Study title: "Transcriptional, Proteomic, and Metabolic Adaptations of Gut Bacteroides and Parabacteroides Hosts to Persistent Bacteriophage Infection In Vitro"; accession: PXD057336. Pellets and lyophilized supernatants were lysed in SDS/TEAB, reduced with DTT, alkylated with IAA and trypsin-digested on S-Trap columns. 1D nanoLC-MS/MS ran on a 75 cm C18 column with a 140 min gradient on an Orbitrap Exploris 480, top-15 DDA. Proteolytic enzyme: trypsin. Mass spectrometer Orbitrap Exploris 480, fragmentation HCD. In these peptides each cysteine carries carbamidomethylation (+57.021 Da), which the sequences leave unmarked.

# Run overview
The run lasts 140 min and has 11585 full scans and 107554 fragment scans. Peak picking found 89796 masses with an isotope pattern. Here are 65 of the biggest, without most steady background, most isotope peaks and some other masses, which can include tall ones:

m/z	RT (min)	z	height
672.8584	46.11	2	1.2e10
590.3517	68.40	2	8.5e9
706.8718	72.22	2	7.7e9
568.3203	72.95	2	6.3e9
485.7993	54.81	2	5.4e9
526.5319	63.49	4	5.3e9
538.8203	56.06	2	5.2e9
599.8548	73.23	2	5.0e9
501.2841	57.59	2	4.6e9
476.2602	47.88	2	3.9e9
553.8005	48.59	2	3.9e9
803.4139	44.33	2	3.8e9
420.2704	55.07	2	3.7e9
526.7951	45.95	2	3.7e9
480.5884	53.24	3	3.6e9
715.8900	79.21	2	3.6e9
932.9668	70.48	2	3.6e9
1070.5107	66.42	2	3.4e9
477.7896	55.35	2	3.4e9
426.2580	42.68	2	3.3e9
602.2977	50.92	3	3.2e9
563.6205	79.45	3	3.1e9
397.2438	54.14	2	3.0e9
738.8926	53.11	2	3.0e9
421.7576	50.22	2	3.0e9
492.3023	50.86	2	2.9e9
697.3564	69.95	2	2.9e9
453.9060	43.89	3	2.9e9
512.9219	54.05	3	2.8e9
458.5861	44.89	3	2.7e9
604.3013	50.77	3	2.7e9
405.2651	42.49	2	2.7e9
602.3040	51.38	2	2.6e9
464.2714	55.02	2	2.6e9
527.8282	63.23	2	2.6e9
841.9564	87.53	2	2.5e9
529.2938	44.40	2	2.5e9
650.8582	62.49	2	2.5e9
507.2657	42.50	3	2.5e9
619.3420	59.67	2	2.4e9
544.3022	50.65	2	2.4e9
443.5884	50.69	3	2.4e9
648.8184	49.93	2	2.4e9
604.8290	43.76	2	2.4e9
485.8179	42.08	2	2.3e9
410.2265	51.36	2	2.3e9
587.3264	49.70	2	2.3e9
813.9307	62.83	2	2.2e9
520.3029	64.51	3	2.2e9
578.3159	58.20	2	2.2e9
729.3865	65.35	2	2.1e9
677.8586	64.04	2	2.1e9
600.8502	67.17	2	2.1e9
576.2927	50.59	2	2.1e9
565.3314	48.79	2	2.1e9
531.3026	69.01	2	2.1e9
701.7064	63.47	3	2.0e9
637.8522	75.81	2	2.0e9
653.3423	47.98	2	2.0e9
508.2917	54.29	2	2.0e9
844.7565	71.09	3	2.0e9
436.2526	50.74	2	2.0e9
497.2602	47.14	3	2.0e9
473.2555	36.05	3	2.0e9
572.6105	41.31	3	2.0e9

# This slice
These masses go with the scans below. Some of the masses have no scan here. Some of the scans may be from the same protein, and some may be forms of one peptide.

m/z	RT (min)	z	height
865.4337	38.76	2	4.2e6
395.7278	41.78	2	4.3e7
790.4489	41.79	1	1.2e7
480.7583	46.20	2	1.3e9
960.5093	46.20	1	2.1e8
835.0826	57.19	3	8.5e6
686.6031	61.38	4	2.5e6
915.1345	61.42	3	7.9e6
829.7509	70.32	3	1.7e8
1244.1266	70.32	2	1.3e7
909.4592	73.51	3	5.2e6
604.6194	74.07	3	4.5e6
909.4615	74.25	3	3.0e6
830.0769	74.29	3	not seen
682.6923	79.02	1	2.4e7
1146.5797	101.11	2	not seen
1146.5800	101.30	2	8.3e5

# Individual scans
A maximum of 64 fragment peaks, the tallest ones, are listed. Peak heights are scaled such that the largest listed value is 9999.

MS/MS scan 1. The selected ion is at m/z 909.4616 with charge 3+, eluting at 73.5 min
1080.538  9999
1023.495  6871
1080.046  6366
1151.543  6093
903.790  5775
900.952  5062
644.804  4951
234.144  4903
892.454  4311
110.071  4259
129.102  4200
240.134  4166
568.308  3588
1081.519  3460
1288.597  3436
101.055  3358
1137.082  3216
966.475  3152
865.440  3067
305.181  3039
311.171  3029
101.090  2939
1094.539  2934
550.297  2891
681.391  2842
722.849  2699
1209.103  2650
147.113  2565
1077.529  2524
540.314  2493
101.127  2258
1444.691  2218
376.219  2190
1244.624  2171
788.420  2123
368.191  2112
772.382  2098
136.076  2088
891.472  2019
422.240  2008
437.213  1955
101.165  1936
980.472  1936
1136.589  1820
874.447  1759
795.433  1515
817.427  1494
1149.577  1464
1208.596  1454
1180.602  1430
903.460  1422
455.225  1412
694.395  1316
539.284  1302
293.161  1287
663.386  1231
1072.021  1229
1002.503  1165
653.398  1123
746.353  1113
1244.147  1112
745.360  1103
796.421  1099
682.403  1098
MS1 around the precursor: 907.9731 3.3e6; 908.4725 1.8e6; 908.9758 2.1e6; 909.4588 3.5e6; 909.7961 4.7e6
Annotation:
1023.495  y21++
1080.046  y22++
1151.543  y12
903.790  parent-NH3+++
900.952  y19++
644.804  y13++
234.144  y2
110.071  imm. H
129.102  y1-H2O
240.134  b2
568.308  b6
1288.597  y13
1137.082  y23++ iso1
966.475  y20++
865.440  y18++
305.181  y3
311.171  b3
550.297  b6-H2O
681.391  b7
722.849  y15++
1209.103  y25++ iso1
147.113  y1
540.314  a6
1444.691  y15
376.219  y4
788.420  b16++
368.191  b4
772.382  y16++
136.076  imm. Y
437.213  b5-H2O
980.472  y10
1136.589  y23++
795.433  b8
1208.596  y25++
903.460  parent-H2O+++
455.225  b5
539.284  y5
293.161  b3-H2O
663.386  b7-H2O
653.398  a7
Assignment: [-17.0265]-QKAGSIINMASVVGVHGNAGQANYAASK [99%]
From: 3-oxoacyl-[acyl-carrier-protein] reductase (fabG, A0A3E4KPD0, Bacteroides intestinalis)

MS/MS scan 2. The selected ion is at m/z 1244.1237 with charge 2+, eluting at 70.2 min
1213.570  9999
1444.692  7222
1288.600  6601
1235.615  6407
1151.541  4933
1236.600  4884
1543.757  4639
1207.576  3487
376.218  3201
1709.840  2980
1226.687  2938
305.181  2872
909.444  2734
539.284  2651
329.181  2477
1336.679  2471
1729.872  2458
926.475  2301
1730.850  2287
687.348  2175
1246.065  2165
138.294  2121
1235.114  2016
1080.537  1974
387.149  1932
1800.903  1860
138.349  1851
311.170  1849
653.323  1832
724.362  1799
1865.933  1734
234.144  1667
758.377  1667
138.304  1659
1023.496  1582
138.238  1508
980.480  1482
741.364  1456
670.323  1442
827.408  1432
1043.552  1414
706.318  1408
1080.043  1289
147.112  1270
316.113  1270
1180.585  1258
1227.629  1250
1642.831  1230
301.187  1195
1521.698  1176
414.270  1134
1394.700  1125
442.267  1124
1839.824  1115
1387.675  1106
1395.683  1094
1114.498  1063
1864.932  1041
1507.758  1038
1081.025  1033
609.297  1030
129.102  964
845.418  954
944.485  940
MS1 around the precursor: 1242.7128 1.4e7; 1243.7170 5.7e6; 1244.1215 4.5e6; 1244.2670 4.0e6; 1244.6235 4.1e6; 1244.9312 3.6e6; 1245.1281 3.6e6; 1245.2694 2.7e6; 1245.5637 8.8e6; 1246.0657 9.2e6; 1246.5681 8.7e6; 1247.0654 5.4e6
Against scan 1, this peptide measures about 239.13 Da lighter. The peaks in common include scan 1's y4, y5, y10, y12, y13, y15, y21++ and y22++. Moved by the same mass: that scan's b6 to 329.181 (b4 here), b7 to 442.267 (b5 here).
Annotation:
1444.692  y15
1288.600  y13
1235.615  parent-NH3++
1151.541  y12
1543.757  y16
376.218  y4
305.181  y3
909.444  y9
539.284  y5
329.181  b4
1729.872  y18
926.475  b10-H2O
687.348  b7
1235.114  parent-H2O++
1080.537  y22++ iso1
1800.903  y19
311.170  b4-H2O
653.323  y6
724.362  y7
234.144  y2
758.377  b8
1023.496  y21++
980.480  y10
741.364  b8-NH3
670.323  b7-NH3
827.408  b9-H2O
1043.552  b11
1080.043  y22++
147.112  y1
1642.831  y17
301.187  a4
414.270  a5
442.267  b5
1387.675  y14
1507.758  b16
129.102  y1-H2O
845.418  b9
944.485  b10
Assignment: AGSIINMASVVGVHGNAGQANYAASK [99%]
From: 3-oxoacyl-[acyl-carrier-protein] reductase (fabG, A0A3E4KPD0, Bacteroides intestinalis)

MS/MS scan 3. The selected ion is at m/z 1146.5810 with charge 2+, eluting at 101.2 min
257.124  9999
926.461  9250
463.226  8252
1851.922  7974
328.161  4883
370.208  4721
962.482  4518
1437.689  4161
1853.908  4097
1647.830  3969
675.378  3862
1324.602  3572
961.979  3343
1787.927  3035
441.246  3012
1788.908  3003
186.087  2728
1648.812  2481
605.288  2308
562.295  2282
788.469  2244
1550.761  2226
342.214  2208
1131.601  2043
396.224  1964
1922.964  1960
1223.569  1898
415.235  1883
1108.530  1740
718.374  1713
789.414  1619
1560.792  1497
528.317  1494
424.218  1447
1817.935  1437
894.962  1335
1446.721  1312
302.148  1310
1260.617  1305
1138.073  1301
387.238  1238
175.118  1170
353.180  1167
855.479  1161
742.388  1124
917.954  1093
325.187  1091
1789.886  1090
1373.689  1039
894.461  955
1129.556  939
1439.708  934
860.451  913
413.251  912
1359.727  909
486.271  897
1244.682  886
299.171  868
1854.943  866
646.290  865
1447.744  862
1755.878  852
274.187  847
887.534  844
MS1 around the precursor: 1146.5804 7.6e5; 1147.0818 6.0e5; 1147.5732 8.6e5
Annotation:
257.124  b3
926.461  y17++
1851.922  y17
370.208  b4
962.482  y18++ iso1
1437.689  y13
1324.602  y12
961.979  y18++
1787.927  y17-CH4SO
441.246  b5
186.087  b2
605.288  y5
1550.761  y14
342.214  a4
1922.964  y18
1223.569  y11
415.235  int PGFI
1108.530  y10
718.374  y6
789.414  y7
528.317  int PGFIL
424.218  b5-NH3
894.962  y17-CH4SO++ iso1
302.148  int PGF
1138.073  parent-NH3++
175.118  y1
353.180  b4-NH3
855.479  b9
742.388  b8
917.954  y17-NH3++
1373.689  y13-CH4SO
894.461  y17-CH4SO++
860.451  y8
413.251  a5
299.171  int NAI
274.187  y2
Assignment: ANAIAPGFILTDM[+15.9949]TAALSDEVR [99%]
From: 3-oxoacyl-[acyl-carrier-protein] reductase (fabG, A0A3E4KPD0, Bacteroides intestinalis)

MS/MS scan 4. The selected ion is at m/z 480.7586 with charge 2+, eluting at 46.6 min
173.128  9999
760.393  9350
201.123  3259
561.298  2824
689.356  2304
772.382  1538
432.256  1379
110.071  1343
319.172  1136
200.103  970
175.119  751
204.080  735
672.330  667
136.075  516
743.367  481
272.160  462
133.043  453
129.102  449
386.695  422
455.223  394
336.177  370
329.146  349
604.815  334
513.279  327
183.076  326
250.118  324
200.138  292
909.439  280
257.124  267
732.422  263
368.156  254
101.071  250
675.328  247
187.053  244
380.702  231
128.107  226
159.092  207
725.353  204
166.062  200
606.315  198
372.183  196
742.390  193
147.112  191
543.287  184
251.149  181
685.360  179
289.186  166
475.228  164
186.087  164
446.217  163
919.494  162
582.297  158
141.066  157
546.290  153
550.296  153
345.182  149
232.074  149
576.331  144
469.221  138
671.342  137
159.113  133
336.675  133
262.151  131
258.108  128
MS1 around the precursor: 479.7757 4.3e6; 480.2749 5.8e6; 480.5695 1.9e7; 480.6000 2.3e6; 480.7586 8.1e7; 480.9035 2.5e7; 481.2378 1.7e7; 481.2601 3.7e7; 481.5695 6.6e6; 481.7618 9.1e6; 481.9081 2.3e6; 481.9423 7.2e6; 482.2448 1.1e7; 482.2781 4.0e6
Annotation:
173.128  a2
760.393  y7
201.123  b2
561.298  y5
689.356  y6
432.256  y4
319.172  y3
200.103  int AQ
175.119  y1
672.330  y6-NH3
743.367  y7-NH3
272.160  b3
336.177  y6-H2O++
329.146  int AQE
101.071  imm. Q
380.702  y7++
742.390  y7-H2O
543.287  y5-H2O
345.182  y6++
671.342  y6-H2O
262.151  y2
258.108  int QE
Assignment: SIAQELGSR [99%]
From: 3-oxoacyl-[acyl-carrier-protein] reductase (fabG, A0A3E4KPD0, Bacteroides intestinalis)
Further peaks fit a co-eluting peptide: CASVIHPEEIER/3 at m/z 480.57, with b2 232.074, y4 546.290, y5 675.328, y6 772.382, y7 909.439

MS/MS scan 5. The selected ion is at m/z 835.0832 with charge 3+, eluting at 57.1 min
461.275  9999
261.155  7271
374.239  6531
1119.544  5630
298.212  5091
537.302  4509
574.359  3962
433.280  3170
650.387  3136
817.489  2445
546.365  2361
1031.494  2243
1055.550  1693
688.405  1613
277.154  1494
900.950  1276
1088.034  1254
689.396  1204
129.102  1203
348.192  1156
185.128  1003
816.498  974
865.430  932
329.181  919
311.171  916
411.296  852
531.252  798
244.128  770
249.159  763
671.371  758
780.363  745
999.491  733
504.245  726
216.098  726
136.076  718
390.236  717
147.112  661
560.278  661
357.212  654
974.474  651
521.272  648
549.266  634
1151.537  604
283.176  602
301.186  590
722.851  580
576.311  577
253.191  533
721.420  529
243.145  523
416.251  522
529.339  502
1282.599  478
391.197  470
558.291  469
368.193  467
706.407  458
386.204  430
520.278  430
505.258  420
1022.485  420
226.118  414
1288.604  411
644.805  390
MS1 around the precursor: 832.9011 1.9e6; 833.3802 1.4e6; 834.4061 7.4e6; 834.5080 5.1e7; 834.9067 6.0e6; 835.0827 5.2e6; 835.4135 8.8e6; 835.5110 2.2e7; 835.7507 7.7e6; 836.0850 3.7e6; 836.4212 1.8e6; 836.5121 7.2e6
Compared with scan 2, this peptide measures about 15.99 Da heavier. The peaks in common include scan 2's b4, y1, y12 and y13. Moved by the same mass, divided by the ion's charge: that scan's y21++ to 1031.494, y22++ to 1088.034.
Annotation:
1031.494  y21++
900.950  y19++
1088.034  y22++
129.102  y1-H2O
865.430  y18++
329.181  b4
311.171  b4-H2O
999.491  y21-CH4SO++
216.098  b3
136.076  imm. Y
147.112  y1
974.474  y20++
521.272  y5-H2O
1151.537  y12
301.186  a4
722.851  y15++
1022.485  y21-H2O++
1288.604  y13
644.805  y13++
Assignment: AGSIINM[+15.9949]ASVVGVHGNAGQANYAASK [90%]
From: 3-oxoacyl-[acyl-carrier-protein] reductase (fabG, A0A3E4KPD0, Bacteroides intestinalis)
Further peaks fit a co-eluting peptide: LGNTYPEITQM[+15.9949]QTR/2 at m/z 834.40, with b4 386.204, b5 549.266, y6 780.363, y9 1119.544, y10 1282.599

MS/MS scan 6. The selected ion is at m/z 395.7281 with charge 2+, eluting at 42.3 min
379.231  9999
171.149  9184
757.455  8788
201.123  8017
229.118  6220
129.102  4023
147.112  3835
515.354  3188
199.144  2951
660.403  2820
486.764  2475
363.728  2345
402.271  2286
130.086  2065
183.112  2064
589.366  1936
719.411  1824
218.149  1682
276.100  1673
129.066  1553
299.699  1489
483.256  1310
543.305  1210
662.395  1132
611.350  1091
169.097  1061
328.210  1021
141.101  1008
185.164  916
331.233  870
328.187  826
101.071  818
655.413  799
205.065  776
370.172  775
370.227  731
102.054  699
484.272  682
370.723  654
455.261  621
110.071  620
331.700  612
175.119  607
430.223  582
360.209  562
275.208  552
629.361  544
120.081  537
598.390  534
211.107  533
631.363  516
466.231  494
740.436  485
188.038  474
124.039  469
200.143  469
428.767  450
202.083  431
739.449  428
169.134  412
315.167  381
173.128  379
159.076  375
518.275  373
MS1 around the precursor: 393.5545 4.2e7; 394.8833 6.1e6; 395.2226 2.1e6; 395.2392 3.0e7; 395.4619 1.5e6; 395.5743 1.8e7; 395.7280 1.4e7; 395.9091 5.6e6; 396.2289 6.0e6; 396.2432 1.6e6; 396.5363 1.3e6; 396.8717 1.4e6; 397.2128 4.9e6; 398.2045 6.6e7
Annotation:
201.123  y2-NH3
129.102  y1-H2O
147.112  y1
515.354  y5
363.728  parent-CH4SO++
402.271  y4
130.086  y1-NH3
719.411  y7
218.149  y2
276.100  b3
129.066  b2
299.699  y6-CH4SO++
662.395  y6
328.210  y7-CH4SO++
331.233  y3
101.071  a2
655.413  y7-CH4SO
331.700  y6++
360.209  y7++
598.390  y6-CH4SO
Assignment: AGM[+15.9949]IALAK [99%]
From: 3-oxoacyl-[acyl-carrier-protein] reductase (fabG, A0A3E4KPD0, Bacteroides intestinalis)
Further peaks fit a co-eluting peptide: VVEVPASNLKK/3 at m/z 395.24, with b2 199.144, y2 275.208, b3 328.187, y5 589.366, y6 660.403, y7 757.455

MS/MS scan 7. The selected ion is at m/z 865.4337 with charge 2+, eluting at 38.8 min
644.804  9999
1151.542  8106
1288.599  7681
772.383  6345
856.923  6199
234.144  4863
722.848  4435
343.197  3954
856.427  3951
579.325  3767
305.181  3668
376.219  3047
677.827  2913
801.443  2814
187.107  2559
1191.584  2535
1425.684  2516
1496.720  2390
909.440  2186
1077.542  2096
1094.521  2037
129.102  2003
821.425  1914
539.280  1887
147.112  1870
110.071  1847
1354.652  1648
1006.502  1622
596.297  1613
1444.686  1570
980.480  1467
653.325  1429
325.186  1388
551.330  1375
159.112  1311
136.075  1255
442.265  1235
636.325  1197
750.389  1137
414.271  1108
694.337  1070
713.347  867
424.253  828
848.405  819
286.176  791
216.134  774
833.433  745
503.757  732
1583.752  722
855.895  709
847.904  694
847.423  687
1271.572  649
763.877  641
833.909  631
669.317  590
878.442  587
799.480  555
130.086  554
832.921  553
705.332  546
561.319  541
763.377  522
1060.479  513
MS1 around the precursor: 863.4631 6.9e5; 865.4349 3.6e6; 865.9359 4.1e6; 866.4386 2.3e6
Relative to scan 2, this peptide measures about 757.38 Da lighter. Shared peaks include scan 2's y4, y5, y6, y9, y10, y12, y13 and y15. Shifted by that mass, divided by the ion's charge: that scan's b10 to 187.107 (b2 here), b11 to 286.176 (b3 here), b16 to 750.389 (b8 here), y21++ to 644.804 (y13++ here).
Annotation:
644.804  y13++
1151.542  y12
1288.599  y13
772.383  y16++
856.923  parent-NH3++
234.144  y2
722.848  y15++
343.197  b4
856.427  parent-H2O++
579.325  b6
305.181  y3
376.219  y4
677.827  b14++
187.107  b2
1191.584  b13
1425.684  b15
1496.720  b16
909.440  y9
1077.542  b12
1094.521  y11
129.102  y1-H2O
821.425  b9
539.280  y5
147.112  y1
110.071  imm. H
1354.652  b14
1006.502  b11
596.297  b13++
1444.686  y15
980.480  y10
653.325  y6
325.186  b4-H2O
551.330  a6
159.112  a2
136.075  imm. Y
442.265  b5
750.389  b8
414.271  a5
694.337  y14++
713.347  b15++
424.253  b5-H2O
286.176  b3
216.134  y2-H2O
503.757  b11++
1583.752  b17
1271.572  y13-NH3
763.877  y16-H2O++ iso1
669.317  b14-NH3++
878.442  b10
130.086  y1-NH3
561.319  b6-H2O
763.377  y16-H2O++
Assignment: SVVGVHGNAGQANYAASK [99%]
From: 3-oxoacyl-[acyl-carrier-protein] reductase (fabG, A0A3E4KPD0, Bacteroides intestinalis)

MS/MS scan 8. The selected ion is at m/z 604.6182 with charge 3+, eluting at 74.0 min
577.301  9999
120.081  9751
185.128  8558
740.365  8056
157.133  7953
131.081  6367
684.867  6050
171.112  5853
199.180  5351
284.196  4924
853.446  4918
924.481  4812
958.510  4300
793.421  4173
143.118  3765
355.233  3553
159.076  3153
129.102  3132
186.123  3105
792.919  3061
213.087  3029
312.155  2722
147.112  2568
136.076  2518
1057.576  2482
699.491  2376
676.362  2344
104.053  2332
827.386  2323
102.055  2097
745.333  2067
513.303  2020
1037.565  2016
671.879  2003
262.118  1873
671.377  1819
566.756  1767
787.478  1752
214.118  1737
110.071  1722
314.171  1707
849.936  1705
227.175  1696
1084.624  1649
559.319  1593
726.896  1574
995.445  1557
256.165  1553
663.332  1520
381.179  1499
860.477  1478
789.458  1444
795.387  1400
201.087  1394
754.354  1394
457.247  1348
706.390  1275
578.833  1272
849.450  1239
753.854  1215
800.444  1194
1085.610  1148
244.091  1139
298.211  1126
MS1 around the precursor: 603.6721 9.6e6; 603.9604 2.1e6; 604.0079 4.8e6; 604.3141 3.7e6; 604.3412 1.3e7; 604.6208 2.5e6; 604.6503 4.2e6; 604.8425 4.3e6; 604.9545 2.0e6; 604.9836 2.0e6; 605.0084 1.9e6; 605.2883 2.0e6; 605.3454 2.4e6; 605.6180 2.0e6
Annotation:
120.081  imm. F
131.081  a2
159.076  b2
104.053  imm. M
827.386  y13++
745.333  b13-NH3++
566.756  y9++
110.071  imm. H
995.445  y8
663.332  y5
795.387  y13-CH4SO++
754.354  b13++ iso1
753.854  b13++
Assignment: SAFNFIHACTPIM[+15.9949]MR [50%]; SAFNFIHACTPIMM[+15.9949]R [35%]
From: 3-oxoacyl-[acyl-carrier-protein] reductase (fabG, A0A3E4KPD0, Bacteroides intestinalis)
Further peaks fit a co-eluting peptide: VALALYPVSM[+15.9949]K/2 at m/z 604.34, with y1 147.112, b2 171.112, b3 284.196, b4 355.233, y3 381.179, y5 577.301, y6 740.365, y7 853.446, y8 924.481, y9 1037.565

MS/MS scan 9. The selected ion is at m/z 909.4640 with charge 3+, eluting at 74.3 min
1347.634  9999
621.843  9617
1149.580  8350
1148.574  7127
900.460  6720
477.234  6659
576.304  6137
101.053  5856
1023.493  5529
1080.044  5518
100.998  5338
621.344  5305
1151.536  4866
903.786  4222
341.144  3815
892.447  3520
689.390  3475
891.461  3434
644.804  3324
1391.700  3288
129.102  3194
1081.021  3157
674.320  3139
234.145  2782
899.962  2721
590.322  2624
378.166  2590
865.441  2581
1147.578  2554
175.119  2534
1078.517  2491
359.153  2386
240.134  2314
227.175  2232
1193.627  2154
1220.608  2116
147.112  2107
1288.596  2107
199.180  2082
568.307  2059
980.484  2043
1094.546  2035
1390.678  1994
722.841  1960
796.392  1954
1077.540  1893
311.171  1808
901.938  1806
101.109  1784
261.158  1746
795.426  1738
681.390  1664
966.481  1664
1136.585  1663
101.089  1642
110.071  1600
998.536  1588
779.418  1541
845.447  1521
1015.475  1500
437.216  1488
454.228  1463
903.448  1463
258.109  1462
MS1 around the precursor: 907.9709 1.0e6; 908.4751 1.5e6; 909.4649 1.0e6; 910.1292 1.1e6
The same precursor as scan 1. Recurring here: that scan's y13, y13++, y15++, y18++, y20++, y21++, y22++ and y23++.
Annotation:
900.460  b19-H2O++
1023.493  y21++
1080.044  y22++
1151.536  y12
903.786  parent-NH3+++
892.447  y19-NH3++
644.804  y13++
129.102  y1-H2O
234.145  y2
865.441  y18++
240.134  b2
147.112  y1
1288.596  y13
568.307  b6
980.484  y10
1094.546  b23++
722.841  y15++
311.171  b3
795.426  b8
681.390  b7
966.481  y20++
1136.585  y23++
110.071  imm. H
779.418  b16-H2O++
437.216  b5-H2O
903.448  parent-H2O+++
Assignment: [-17.0265]-QKAGSIINMASVVGVHGNAGQANYAASK [99%]
From: 3-oxoacyl-[acyl-carrier-protein] reductase (fabG, A0A3E4KPD0, Bacteroides intestinalis)

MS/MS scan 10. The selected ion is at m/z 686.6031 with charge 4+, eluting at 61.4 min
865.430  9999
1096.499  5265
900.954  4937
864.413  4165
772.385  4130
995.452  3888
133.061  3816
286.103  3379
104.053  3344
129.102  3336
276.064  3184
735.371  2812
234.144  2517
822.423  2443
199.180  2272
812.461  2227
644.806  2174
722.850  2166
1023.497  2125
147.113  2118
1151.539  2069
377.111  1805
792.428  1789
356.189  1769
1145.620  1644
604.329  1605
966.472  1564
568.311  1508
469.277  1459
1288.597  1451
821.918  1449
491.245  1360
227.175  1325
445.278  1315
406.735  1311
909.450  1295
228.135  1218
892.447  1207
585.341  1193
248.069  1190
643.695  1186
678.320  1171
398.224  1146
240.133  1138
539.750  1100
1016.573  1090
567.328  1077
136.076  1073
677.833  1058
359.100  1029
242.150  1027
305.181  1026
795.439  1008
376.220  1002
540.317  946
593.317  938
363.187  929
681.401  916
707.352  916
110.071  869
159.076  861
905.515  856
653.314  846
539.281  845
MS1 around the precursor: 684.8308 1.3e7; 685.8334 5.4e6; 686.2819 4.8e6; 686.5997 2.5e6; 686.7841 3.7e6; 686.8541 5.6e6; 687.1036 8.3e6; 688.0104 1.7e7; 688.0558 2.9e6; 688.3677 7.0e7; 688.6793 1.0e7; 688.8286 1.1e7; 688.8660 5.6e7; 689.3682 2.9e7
Compared with scan 9, the neutral mass is about 17.01 Da heavier. Recurring here: that scan's y2, y12, y13, y13++, y15++, y18++, y20++ and y21++.
Annotation:
865.430  y18++
900.954  y19++
772.385  y16++
104.053  imm. M
129.102  y1-H2O
234.144  y2
822.423  y17++ iso1
199.180  int II-CO
812.461  b8
644.806  y13++
722.850  y15++
1023.497  y21++
147.113  y1
1151.539  y12
966.472  y20++
568.311  b6-NH3
1288.597  y13
821.918  y17++
227.175  int II
406.735  b8++
909.450  y9
228.135  int IN
892.447  y19-NH3++
585.341  b6
398.224  b8-NH3++
240.133  b2-NH3
567.328  b6-H2O
136.076  imm. Y
305.181  y3
795.439  b8-NH3
376.220  y4
110.071  imm. H
159.076  int AS
539.281  y5
Assignment: QKAGSIINMASVVGVHGNAGQANYAASK [99%]
From: 3-oxoacyl-[acyl-carrier-protein] reductase (fabG, A0A3E4KPD0, Bacteroides intestinalis)
Further peaks fit a co-eluting peptide: DCTMEMLQESK/2 at m/z 686.28, with b2 276.064, y3 363.187, b3 377.111, y4 491.245, y5 604.329, y6 735.371, y7 864.413, y8 995.452, y9 1096.499

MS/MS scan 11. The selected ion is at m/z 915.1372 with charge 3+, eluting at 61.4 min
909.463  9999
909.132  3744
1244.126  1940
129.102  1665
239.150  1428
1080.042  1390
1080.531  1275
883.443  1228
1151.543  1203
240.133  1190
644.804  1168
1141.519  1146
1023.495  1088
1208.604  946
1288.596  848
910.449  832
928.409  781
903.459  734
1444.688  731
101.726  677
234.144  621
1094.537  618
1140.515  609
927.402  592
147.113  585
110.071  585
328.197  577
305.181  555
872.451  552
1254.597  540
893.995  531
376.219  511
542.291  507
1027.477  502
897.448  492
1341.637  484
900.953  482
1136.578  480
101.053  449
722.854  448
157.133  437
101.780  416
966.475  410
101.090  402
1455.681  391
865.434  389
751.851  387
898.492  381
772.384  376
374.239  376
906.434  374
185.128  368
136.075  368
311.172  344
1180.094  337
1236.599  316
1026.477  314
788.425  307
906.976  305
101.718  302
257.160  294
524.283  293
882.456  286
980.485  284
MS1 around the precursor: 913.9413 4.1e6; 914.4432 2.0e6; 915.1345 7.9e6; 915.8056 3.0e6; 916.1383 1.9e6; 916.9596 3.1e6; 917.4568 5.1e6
The same neutral mass as scan 10, at another charge and at about the same time. Recurring here: that scan's y13, y13++, y15++, y16++, y18++, y19++, y20++ and y21++.
Annotation:
909.463  parent-NH3+++
909.132  parent-H2O+++
1244.126  y26++
129.102  y1-H2O
239.150  b2-H2O
1080.042  y22++
1151.543  y12
240.133  b2-NH3
644.804  y13++
1023.495  y21++
1208.604  y25++
1288.596  y13
1444.688  y15
234.144  y2
147.113  y1
110.071  imm. H
328.197  b3
305.181  y3
872.451  y27+++
376.219  y4
900.953  y19++
1136.578  y23++
722.854  y15++
966.475  y20++
865.434  y18++
772.384  y16++
136.075  imm. Y
311.172  b3-NH3
1180.094  y24++
788.425  b16-NH3++
257.160  b2
882.456  b18++
980.485  y10
Assignment: QKAGSIINMASVVGVHGNAGQANYAASK [99%]
From: 3-oxoacyl-[acyl-carrier-protein] reductase (fabG, A0A3E4KPD0, Bacteroides intestinalis)

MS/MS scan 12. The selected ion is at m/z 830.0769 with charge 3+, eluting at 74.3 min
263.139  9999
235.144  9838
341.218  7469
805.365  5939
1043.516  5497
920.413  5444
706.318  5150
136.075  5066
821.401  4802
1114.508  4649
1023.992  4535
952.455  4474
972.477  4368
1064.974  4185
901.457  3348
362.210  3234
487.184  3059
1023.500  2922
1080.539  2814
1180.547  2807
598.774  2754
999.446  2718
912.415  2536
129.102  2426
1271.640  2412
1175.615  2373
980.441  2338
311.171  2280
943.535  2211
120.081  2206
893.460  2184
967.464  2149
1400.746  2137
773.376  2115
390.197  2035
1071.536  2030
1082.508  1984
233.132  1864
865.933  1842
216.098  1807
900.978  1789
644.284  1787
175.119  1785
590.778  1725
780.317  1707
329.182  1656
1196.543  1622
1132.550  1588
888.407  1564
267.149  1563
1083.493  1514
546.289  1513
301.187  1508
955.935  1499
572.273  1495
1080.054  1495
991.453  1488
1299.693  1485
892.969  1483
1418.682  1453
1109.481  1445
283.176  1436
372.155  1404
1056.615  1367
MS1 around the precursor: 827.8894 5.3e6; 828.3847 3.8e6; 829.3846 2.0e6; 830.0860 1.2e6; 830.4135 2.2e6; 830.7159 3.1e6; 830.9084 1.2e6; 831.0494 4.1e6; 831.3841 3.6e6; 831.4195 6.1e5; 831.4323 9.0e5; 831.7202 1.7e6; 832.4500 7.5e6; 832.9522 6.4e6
Annotation:
136.075  imm. Y
1023.992  y21++
901.457  y19++
1080.539  y22++
129.102  y1-H2O
311.171  b4-H2O
1071.536  y22-H2O++
865.933  y18++
216.098  b3
329.182  b4
301.187  a4
Assignment: AGSIINMASVVGVHGN[+0.9840]AGQANYAASK [25%]; AGSIINMASVVGVHGNAGQAN[+0.9840]YAASK [25%]; AGSIINMASVVGVHGNAGQ[+0.9840]ANYAASK [5%]; anything else [45%]
From: 3-oxoacyl-[acyl-carrier-protein] reductase (fabG, A0A3E4KPD0, Bacteroides intestinalis), if the peptide is right

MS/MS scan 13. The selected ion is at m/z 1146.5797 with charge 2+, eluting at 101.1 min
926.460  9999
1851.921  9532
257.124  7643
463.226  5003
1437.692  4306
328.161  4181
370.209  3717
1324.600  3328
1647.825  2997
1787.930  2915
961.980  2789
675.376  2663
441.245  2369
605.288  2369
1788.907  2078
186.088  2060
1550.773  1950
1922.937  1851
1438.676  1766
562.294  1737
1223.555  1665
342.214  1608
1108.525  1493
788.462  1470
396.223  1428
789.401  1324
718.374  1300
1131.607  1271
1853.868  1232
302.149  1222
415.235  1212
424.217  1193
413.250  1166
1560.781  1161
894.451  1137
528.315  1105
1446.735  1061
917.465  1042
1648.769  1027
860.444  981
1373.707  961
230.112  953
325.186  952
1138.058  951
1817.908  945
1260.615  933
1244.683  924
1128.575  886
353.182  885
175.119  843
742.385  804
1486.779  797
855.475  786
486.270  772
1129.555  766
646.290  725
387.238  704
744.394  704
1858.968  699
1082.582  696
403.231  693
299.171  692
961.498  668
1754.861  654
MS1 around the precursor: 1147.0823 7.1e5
The same precursor as scan 3 and at about the same time. The peaks in common include scan 3's y11, y12, y13, y14, y17, y17++, y18 and y18++.
Annotation:
926.460  y17++
1851.921  y17
257.124  b3
1437.692  y13
370.209  b4
1324.600  y12
961.980  y18++
441.245  b5
605.288  y5
186.088  b2
1550.773  y14
1922.937  y18
1223.555  y11
342.214  a4
1108.525  y10
789.401  y7
718.374  y6
302.149  int PGF
415.235  int PGFI
424.217  b5-NH3
413.250  a5
528.315  int PGFIL
917.465  y17-H2O++
860.444  y8
1138.058  parent-NH3++
353.182  b4-NH3
175.119  y1
742.385  b8
1486.779  y14-CH4SO
855.475  b9
403.231  y3
299.171  int NAI
961.498  y9
1754.861  y16
Assignment: ANAIAPGFILTDM[+15.9949]TAALSDEVR [99%]
From: 3-oxoacyl-[acyl-carrier-protein] reductase (fabG, A0A3E4KPD0, Bacteroides intestinalis)

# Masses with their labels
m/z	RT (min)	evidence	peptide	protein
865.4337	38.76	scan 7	SVVGVHGNAGQANYAASK	fabG
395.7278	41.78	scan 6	AGM[+15.9949]IALAK	fabG
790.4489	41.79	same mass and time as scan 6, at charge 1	AGM[+15.9949]IALAK	fabG
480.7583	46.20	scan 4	SIAQELGSR	fabG
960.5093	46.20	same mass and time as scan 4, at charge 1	SIAQELGSR	fabG
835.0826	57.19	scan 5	AGSIINM[+15.9949]ASVVGVHGNAGQANYAASK	fabG
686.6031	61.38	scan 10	QKAGSIINMASVVGVHGNAGQANYAASK	fabG
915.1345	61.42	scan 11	QKAGSIINMASVVGVHGNAGQANYAASK	fabG
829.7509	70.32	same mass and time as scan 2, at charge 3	AGSIINMASVVGVHGNAGQANYAASK	fabG
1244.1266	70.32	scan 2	AGSIINMASVVGVHGNAGQANYAASK	fabG
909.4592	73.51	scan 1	[-17.0265]-QKAGSIINMASVVGVHGNAGQANYAASK	fabG
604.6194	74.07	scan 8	SAFNFIHACTPIM[+15.9949]MR (site uncertain)	fabG
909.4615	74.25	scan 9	[-17.0265]-QKAGSIINMASVVGVHGNAGQANYAASK	fabG
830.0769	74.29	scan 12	AGSIINMASVVGVHGN[+0.9840]AGQANYAASK (only a guess)	fabG, if the peptide is right
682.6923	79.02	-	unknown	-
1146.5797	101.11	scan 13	ANAIAPGFILTDM[+15.9949]TAALSDEVR	fabG
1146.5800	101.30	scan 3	ANAIAPGFILTDM[+15.9949]TAALSDEVR	fabG

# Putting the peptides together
- Scans 1, 2, 3, 4, 5, 6, 7, 8, 9, 10, 11 and 13: 7 peptides of 3-oxoacyl-[acyl-carrier-protein] reductase (fabG, A0A3E4KPD0, Bacteroides intestinalis). These scans cover residues 118-177 and 181-202 of its 248 residues. Scan 12 may belong here too.